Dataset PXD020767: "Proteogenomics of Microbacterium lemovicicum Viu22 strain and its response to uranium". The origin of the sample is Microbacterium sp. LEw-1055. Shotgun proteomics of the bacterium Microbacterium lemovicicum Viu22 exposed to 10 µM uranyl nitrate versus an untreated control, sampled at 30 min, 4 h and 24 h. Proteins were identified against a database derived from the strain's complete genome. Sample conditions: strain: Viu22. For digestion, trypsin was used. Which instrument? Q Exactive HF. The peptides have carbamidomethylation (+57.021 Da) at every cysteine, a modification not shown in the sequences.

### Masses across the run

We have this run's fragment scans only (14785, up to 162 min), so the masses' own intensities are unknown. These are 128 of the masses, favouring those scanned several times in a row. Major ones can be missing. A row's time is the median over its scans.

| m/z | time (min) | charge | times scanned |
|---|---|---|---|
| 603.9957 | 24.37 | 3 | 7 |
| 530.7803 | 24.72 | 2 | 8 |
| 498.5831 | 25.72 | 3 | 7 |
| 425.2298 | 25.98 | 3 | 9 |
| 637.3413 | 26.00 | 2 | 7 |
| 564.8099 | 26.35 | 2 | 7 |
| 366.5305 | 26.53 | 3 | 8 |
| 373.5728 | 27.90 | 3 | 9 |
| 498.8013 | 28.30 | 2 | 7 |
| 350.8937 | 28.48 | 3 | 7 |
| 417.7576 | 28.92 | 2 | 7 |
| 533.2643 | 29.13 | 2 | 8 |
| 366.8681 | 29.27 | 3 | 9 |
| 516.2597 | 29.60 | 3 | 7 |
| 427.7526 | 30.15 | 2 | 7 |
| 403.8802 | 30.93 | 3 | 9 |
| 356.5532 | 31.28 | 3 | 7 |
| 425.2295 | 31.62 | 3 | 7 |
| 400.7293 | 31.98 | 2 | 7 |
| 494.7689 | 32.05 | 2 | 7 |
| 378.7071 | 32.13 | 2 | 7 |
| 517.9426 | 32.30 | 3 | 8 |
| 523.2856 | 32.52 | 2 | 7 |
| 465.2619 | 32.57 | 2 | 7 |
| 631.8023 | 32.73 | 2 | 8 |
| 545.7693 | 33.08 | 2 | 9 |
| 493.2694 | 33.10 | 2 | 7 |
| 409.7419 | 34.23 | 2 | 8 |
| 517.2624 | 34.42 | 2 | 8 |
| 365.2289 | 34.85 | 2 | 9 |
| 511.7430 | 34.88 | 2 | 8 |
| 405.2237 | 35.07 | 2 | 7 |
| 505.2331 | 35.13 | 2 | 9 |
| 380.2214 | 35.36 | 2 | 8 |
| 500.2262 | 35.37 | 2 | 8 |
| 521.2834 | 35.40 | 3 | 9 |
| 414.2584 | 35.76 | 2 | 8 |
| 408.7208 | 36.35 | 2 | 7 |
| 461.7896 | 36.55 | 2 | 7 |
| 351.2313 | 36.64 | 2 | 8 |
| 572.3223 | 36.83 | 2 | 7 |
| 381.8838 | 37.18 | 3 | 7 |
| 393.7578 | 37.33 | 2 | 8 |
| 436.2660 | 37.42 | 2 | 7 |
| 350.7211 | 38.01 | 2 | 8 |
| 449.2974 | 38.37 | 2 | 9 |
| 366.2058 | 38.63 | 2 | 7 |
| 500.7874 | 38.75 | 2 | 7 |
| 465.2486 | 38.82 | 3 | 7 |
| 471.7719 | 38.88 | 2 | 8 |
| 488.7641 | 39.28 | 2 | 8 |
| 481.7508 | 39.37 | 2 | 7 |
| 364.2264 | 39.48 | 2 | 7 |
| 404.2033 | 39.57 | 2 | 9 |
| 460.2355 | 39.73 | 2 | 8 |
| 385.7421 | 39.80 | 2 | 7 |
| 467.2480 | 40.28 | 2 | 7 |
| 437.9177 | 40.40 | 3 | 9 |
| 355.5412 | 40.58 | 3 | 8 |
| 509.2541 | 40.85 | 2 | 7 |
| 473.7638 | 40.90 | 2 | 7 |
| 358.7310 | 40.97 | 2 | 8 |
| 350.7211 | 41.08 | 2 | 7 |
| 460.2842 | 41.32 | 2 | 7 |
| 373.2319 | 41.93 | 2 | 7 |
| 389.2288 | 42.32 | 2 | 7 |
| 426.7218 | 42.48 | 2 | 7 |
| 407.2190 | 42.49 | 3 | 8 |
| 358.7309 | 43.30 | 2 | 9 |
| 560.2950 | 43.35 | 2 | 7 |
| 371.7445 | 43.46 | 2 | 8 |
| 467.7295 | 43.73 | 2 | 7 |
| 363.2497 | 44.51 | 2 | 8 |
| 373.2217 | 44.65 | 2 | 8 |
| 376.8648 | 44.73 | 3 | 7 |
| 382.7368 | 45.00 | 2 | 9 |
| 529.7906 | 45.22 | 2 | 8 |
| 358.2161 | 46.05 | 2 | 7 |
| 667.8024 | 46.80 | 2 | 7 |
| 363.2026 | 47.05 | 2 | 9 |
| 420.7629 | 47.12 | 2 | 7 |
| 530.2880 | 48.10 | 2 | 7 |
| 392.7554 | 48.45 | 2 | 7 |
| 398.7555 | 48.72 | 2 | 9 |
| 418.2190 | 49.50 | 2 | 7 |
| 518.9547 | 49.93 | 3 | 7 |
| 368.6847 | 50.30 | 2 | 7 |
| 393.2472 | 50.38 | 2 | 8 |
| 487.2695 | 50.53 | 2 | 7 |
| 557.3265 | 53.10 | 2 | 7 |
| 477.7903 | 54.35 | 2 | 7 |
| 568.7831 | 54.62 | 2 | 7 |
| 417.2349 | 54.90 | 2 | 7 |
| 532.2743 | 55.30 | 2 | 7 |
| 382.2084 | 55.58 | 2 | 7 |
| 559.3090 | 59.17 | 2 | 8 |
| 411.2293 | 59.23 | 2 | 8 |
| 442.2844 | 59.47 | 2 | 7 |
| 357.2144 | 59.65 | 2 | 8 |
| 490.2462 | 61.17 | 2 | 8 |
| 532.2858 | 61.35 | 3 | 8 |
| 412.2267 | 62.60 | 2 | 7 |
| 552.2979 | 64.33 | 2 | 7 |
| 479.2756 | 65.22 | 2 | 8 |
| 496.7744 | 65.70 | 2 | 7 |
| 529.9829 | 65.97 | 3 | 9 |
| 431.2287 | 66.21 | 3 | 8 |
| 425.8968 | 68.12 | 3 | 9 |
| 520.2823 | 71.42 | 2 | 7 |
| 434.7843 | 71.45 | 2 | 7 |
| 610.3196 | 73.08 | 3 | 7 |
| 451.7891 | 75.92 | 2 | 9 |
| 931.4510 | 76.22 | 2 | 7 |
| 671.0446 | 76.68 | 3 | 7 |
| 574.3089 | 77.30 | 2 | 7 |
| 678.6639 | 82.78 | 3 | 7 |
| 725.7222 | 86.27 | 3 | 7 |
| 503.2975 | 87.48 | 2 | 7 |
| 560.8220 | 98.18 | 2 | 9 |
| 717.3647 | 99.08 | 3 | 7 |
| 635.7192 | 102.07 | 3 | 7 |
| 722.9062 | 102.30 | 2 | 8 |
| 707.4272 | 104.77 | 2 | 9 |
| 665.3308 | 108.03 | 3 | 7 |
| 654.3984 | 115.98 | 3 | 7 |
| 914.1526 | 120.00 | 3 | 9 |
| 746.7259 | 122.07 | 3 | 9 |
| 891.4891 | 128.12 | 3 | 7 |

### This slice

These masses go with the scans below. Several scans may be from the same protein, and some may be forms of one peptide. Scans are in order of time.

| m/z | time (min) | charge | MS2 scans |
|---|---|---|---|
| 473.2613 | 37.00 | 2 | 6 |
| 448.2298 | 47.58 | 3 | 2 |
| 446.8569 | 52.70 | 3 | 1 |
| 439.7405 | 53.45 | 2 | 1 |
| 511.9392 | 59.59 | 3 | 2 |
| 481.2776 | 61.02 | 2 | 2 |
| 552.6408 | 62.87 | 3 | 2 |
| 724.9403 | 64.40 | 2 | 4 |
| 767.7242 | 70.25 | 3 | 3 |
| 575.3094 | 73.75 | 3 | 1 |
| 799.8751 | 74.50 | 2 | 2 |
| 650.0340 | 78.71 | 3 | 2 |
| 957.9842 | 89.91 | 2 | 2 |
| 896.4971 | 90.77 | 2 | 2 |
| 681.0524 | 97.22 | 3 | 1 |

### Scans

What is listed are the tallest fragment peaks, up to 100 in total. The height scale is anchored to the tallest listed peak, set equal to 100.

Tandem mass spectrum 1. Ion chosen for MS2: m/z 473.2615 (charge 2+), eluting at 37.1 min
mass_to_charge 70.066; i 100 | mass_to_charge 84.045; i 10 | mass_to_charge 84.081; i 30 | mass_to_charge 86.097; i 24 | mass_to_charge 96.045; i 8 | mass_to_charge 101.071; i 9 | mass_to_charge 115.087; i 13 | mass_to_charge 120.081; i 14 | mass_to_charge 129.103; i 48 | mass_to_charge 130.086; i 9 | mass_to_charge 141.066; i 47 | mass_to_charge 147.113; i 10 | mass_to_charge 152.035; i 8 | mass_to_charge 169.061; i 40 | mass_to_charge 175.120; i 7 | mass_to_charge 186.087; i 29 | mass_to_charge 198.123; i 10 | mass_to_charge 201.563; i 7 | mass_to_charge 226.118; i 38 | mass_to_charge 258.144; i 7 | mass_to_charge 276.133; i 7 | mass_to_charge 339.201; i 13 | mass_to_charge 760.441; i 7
Putative IDs: no confident match

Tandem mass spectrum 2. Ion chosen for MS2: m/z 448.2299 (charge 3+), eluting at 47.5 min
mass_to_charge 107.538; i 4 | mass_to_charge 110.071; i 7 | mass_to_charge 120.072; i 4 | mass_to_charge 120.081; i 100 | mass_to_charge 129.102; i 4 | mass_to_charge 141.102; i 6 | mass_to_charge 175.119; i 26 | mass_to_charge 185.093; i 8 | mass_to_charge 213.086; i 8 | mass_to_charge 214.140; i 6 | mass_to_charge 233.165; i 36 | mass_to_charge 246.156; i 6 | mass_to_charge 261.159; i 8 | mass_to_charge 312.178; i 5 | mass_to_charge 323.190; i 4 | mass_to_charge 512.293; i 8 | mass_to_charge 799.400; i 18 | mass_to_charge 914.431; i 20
Putative IDs:
#1 LFAPDGTESLHR	99%
Annotation: 110.071 is imm H; 120.081 is imm F; 175.119 is y1; 185.093 is int. PD-CO; 213.086 is int. PD; 233.165 is a2; 261.159 is b2; 312.178 is y2; 512.293 is y4; 799.400 is y7; 914.431 is y8

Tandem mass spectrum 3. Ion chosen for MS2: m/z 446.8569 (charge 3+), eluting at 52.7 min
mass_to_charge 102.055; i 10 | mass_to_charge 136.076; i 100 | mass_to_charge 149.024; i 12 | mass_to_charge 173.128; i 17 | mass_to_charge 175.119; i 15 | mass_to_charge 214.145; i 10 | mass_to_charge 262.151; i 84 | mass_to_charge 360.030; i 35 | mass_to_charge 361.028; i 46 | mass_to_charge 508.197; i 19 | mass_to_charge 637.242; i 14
Putative IDs:
#1 TEDDHQPEDPR	35%
Annotation: 102.055 is imm E; 175.119 is y1

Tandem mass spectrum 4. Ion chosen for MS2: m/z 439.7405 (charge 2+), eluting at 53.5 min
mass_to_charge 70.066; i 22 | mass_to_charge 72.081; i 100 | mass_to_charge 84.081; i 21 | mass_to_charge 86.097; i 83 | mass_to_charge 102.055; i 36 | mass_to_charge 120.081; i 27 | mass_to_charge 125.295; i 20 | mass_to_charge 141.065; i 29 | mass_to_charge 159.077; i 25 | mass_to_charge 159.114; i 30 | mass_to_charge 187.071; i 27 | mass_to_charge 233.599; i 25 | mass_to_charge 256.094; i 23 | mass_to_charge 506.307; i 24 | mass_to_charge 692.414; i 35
Putative IDs:
#1 GESVAFLR	90%
Annotation: 72.081 is imm V; 86.097 is imm L/I; 102.055 is imm E; 120.081 is imm F; 159.077 is a2; 187.071 is b2; 256.094 is b3-H2O; 506.307 is y4; 692.414 is y6

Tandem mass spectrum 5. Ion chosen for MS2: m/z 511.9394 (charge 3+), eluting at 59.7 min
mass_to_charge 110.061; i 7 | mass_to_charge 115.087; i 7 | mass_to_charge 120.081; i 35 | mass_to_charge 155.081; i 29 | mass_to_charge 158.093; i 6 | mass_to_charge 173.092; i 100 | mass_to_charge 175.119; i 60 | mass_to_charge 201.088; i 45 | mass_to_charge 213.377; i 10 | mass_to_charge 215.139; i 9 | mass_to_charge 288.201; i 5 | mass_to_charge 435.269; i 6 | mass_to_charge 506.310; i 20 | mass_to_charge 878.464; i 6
Putative IDs:
#1 AEELGRGESVAFLR	90%
Annotation: 120.081 is imm F; 158.093 is y1-NH3; 173.092 is a2; 175.119 is y1; 201.088 is b2; 288.201 is y2; 435.269 is y3; 506.310 is y4; 878.464 is y8

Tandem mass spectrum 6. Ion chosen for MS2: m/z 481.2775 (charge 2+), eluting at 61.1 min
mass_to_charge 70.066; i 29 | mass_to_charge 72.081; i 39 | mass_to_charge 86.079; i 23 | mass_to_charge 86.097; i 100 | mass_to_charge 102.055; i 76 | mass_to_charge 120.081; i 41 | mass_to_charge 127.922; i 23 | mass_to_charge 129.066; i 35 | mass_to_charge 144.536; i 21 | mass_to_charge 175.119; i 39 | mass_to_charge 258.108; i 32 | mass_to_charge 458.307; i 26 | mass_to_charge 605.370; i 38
Putative IDs:
#1 AGEVFVAIR	99%
Annotation: 72.081 is imm V; 86.097 is imm L/I; 102.055 is imm E; 120.081 is imm F; 129.066 is b2; 175.119 is y1; 258.108 is b3; 458.307 is y4; 605.370 is y5

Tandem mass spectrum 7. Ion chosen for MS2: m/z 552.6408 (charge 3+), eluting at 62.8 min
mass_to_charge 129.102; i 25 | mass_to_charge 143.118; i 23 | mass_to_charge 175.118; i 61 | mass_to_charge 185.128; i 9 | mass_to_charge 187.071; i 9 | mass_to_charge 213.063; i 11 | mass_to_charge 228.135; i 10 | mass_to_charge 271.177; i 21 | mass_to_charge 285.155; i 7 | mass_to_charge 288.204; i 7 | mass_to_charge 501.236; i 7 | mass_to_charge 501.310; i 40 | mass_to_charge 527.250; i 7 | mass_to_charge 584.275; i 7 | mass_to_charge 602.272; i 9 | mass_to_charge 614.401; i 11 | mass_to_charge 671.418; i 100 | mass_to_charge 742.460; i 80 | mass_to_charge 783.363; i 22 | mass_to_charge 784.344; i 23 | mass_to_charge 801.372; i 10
Putative IDs:
#1 QATKDAGEIAGLNVLR	90%
Annotation: 175.118 is y1; 185.128 is int. IA; 187.071 is int. DA; 228.135 is int. LN; 271.177 is y2-NH3; 285.155 is int. GLN; 288.204 is y2; 501.310 is y4; 527.250 is b5-NH3; 614.401 is y5; 671.418 is y6; 742.460 is y7; 783.363 is b8-H2O; 784.344 is b8-NH3; 801.372 is b8

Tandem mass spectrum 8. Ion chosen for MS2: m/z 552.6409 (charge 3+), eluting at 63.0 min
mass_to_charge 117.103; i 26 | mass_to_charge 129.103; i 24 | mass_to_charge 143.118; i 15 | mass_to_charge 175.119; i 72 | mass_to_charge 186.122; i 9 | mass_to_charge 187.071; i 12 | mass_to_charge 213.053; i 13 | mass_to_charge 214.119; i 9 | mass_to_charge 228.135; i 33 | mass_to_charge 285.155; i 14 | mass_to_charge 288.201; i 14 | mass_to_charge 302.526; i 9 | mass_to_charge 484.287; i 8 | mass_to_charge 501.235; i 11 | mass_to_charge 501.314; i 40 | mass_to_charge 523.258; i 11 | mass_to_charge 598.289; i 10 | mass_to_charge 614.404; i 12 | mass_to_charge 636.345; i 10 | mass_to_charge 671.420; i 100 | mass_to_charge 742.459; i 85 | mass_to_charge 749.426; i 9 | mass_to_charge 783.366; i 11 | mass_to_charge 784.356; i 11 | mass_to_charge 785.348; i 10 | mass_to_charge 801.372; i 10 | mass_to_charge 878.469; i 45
The same precursor as scan 7 and at about the same time. Shared peaks include scan 7's b8, y1, y2, y4, y5, y6 and y7.
Putative IDs:
#1 QATKDAGEIAGLNVLR	90%
Annotation: 175.119 is y1; 186.122 is int. NV-CO; 187.071 is int. DA; 214.119 is int. NV; 228.135 is int. LN; 285.155 is int. GLN; 288.201 is y2; 484.287 is y4-NH3; 501.314 is y4; 598.289 is b6-NH3; 614.404 is y5; 671.420 is y6; 742.459 is y7; 783.366 is b8-H2O; 784.356 is b8-NH3; 801.372 is b8

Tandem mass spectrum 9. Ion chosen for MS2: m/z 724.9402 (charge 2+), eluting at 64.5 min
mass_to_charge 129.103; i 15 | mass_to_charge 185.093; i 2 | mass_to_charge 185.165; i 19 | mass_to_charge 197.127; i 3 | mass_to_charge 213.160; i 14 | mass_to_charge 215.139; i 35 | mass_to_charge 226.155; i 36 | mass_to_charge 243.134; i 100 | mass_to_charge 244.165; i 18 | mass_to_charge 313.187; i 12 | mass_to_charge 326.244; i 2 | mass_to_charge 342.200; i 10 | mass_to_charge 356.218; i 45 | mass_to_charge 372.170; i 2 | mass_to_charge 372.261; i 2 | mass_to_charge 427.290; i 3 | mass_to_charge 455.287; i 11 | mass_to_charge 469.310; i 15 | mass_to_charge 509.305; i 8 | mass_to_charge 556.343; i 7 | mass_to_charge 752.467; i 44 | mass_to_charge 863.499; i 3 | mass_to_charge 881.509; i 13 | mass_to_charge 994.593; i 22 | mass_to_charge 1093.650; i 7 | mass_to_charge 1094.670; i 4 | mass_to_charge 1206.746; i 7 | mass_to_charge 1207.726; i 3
Putative IDs:
#1 IELVLEPVSPKPK	99%
Annotation: 129.103 is y1-H2O; 185.093 is int. SP; 185.165 is int. LV-CO; 197.127 is int. PV; 213.160 is int. LV; 215.139 is a2; 226.155 is y2-H2O; 243.134 is b2; 244.165 is y2; 313.187 is int. SPK; 326.244 is int. LVL; 342.200 is int. ELV; 356.218 is b3; 372.261 is y3; 427.290 is a4; 455.287 is b4; 469.310 is y4; 509.305 is int. PVSPK; 556.343 is y5; 752.467 is y7; 863.499 is y8-H2O; 881.509 is y8; 994.593 is y9; 1206.746 is y11

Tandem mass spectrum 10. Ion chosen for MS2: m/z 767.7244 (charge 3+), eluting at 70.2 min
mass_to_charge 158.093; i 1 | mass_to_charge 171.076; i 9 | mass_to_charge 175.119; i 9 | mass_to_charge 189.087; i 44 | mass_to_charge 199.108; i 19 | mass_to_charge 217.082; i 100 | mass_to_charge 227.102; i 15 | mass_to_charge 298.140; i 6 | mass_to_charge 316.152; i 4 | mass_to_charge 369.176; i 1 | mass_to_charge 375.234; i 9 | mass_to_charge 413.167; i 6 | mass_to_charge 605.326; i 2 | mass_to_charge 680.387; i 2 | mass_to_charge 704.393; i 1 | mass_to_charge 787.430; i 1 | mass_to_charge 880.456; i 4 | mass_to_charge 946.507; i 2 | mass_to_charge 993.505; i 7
Putative IDs:
#1 SEVPEADVDKEREIVTEISR	99%
Annotation: 158.093 is y1-NH3; 175.119 is y1; 189.087 is a2; 199.108 is int. PE-CO; 217.082 is b2; 227.102 is int. PE; 298.140 is b3-H2O; 316.152 is b3; 375.234 is y3; 413.167 is int. PEAD; 605.326 is y5; 680.387 is y11(2+); 704.393 is y6; 787.430 is y13(2+); 880.456 is y15(2+); 993.505 is y17(2+)

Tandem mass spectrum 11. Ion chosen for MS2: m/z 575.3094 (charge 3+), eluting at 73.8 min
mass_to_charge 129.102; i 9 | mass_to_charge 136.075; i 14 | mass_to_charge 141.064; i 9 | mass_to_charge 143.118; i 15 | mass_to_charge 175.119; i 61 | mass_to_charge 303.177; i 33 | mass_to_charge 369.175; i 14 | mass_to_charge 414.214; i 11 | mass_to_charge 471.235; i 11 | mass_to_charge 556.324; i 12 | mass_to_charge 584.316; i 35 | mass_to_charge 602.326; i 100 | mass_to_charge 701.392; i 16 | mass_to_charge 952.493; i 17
Putative IDs:
#1 YLHGLPGVDAVGLEQR	99%
Annotation: 136.075 is imm Y; 175.119 is y1; 303.177 is y2; 369.175 is int. PGVD; 414.214 is b3; 471.235 is b4; 556.324 is a5; 584.316 is b5; 602.326 is y5; 701.392 is y6; 952.493 is b9

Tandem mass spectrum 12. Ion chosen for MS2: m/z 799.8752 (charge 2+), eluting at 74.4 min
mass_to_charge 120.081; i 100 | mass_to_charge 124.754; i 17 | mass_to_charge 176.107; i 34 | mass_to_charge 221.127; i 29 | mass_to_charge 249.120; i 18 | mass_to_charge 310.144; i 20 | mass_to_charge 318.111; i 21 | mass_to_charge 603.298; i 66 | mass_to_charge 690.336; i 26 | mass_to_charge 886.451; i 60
Putative IDs:
#1 FTGEMFPVSPETEK	90%
Annotation: 120.081 is imm F; 221.127 is a2; 249.120 is b2; 318.111 is int. GEM; 603.298 is y5; 690.336 is y6; 886.451 is y8

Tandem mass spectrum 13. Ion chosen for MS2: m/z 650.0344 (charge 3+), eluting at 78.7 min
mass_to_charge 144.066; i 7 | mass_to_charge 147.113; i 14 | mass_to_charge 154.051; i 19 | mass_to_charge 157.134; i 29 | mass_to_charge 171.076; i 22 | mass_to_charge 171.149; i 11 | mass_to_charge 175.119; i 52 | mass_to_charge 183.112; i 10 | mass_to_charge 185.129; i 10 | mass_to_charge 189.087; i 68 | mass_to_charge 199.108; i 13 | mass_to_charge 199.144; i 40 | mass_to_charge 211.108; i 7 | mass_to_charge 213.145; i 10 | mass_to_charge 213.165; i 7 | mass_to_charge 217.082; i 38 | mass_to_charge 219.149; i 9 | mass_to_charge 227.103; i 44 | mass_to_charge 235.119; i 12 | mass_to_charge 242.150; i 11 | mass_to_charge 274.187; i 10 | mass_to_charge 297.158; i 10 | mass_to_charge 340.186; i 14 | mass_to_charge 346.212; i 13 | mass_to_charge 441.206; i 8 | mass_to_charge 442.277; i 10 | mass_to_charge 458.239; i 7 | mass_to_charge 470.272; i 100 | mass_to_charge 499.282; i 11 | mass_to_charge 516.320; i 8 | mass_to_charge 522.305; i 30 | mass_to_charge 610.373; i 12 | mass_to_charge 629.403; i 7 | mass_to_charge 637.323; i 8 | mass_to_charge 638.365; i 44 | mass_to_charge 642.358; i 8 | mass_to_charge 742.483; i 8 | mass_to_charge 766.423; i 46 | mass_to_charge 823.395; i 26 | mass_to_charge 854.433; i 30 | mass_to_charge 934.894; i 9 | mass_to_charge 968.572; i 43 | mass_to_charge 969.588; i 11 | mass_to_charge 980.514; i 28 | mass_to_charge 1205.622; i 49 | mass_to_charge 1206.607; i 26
Putative IDs:
#1 RLAEPAQVDPELLQQLK	99%
Annotation: 147.113 is y1; 297.158 is int. PAQ; 340.186 is int. PEL; 442.277 is a4; 470.272 is b4; 499.282 is y4-NH3; 516.320 is y4; 629.403 is y5; 638.365 is b6; 742.483 is y6; 766.423 is b7; 968.572 is y8; 980.514 is b9; 1206.607 is b11

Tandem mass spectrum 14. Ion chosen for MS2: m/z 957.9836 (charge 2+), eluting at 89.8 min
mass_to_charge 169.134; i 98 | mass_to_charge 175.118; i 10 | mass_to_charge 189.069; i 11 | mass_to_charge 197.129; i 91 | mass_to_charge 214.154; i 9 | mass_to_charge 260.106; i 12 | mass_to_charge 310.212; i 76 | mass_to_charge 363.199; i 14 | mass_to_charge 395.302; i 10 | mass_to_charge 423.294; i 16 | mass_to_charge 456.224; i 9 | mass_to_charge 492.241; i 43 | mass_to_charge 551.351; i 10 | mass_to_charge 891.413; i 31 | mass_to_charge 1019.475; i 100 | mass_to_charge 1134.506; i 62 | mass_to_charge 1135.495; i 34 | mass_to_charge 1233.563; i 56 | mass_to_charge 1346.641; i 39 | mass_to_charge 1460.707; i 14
Putative IDs:
#1 MGAPVLLVDGAGNLDESTR	99%
Annotation: 169.134 is int. PV-CO; 175.118 is y1; 189.069 is b2; 197.129 is int. PV; 260.106 is b3; 310.212 is int. PVL; 363.199 is y3; 423.294 is int. PVLL; 456.224 is b5; 492.241 is y4; 891.413 is y8; 1019.475 is y10; 1134.506 is y11; 1233.563 is y12; 1346.641 is y13

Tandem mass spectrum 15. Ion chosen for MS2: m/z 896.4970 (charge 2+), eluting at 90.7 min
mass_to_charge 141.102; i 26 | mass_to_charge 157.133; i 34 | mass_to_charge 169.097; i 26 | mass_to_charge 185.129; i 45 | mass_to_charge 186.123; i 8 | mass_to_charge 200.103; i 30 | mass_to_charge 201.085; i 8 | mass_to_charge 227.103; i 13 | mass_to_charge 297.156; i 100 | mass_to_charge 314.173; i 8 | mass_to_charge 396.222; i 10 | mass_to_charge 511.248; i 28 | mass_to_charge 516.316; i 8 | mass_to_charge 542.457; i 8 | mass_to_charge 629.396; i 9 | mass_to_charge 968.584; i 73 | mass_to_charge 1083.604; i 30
Against scan 13, this peptide measures about 156.10 Da lighter. Recurring here: scan 13's y4, y5 and y8. Shifted by that mass: that scan's b4 to 314.173 (b3 here).
Putative IDs:
#1 LAEPAQVDPELLQQLK	90%
Annotation: 141.102 is int. PA-CO; 157.133 is a2; 169.097 is int. PA; 185.129 is b2; 200.103 is int. AQ; 227.103 is int. EP; 297.156 is int. PAQ; 314.173 is b3; 516.316 is y4; 629.396 is y5; 968.584 is y8; 1083.604 is y9

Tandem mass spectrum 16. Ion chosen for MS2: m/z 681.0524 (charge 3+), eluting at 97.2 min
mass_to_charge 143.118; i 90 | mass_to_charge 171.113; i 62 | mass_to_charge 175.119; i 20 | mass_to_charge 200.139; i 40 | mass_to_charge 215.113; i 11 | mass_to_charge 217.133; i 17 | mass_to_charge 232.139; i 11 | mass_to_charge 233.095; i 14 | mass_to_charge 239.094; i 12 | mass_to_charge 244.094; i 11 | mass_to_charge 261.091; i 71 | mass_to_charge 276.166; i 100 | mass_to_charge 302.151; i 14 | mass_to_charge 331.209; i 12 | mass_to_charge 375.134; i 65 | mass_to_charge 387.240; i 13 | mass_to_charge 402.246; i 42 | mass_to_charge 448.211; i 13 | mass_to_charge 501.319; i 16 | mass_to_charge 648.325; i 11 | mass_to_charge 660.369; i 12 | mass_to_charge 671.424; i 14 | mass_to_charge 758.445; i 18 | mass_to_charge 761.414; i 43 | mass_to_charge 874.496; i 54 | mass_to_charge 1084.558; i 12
Putative IDs:
#1 AVEPFGIKELAQSGLVAVGR	90%
Annotation: 143.118 is a2; 171.113 is b2; 175.119 is y1; 215.113 is y2-NH3; 232.139 is y2; 302.151 is int. PFG; 331.209 is y3; 402.246 is y4; 501.319 is y5; 671.424 is y7; 758.445 is y8
Another precursor seems to contribute: MENILTVIGDTR/2 at m/z 681.36, with 261.091 is b2; 276.166 is y2; 375.134 is b3; 448.211 is y4; 660.369 is y6; 761.414 is y7; 874.496 is y8

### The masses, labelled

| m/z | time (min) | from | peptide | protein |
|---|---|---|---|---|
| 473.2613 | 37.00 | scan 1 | unknown | - |
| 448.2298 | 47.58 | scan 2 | LFAPDGTESLHR | - |
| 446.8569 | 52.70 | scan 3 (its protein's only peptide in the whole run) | TEDDHQPEDPR (only a guess) | DUF2017 domain-containing protein (A0A2T7WPW2), if the peptide is right (rests on one peptide) |
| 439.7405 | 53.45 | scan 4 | GESVAFLR | UDP-glucose 6-dehydrogenase (A0A2T7WQZ0) |
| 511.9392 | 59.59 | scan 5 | AEELGRGESVAFLR | UDP-glucose 6-dehydrogenase (A0A2T7WQZ0) |
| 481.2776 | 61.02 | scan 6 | AGEVFVAIR | - |
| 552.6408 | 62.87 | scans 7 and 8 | QATKDAGEIAGLNVLR | - |
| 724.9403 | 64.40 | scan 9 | IELVLEPVSPKPK | - |
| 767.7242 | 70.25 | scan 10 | SEVPEADVDKEREIVTEISR | - |
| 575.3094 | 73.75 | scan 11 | YLHGLPGVDAVGLEQR | - |
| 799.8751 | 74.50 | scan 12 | FTGEMFPVSPETEK | - |
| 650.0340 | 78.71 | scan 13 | RLAEPAQVDPELLQQLK | DtxR family transcriptional regulator (A0A4Y3QJ04) |
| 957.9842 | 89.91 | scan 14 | MGAPVLLVDGAGNLDESTR | - |
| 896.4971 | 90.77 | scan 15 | LAEPAQVDPELLQQLK | DtxR family transcriptional regulator (A0A4Y3QJ04) |
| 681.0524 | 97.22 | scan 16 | AVEPFGIKELAQSGLVAVGR | - |

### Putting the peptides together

- Scans 4 and 5: 2 peptides of UDP-glucose 6-dehydrogenase (DC432_05145, A0A2T7WQZ0, Microbacterium testaceum). These scans cover residues 279-292 of its 441 residues.
- Scans 13 and 15: 2 peptides of DtxR family transcriptional regulator (MTE01_10270, A0A4Y3QJ04, Microbacterium testaceum). These scans cover residues 179-195 of its 241 residues.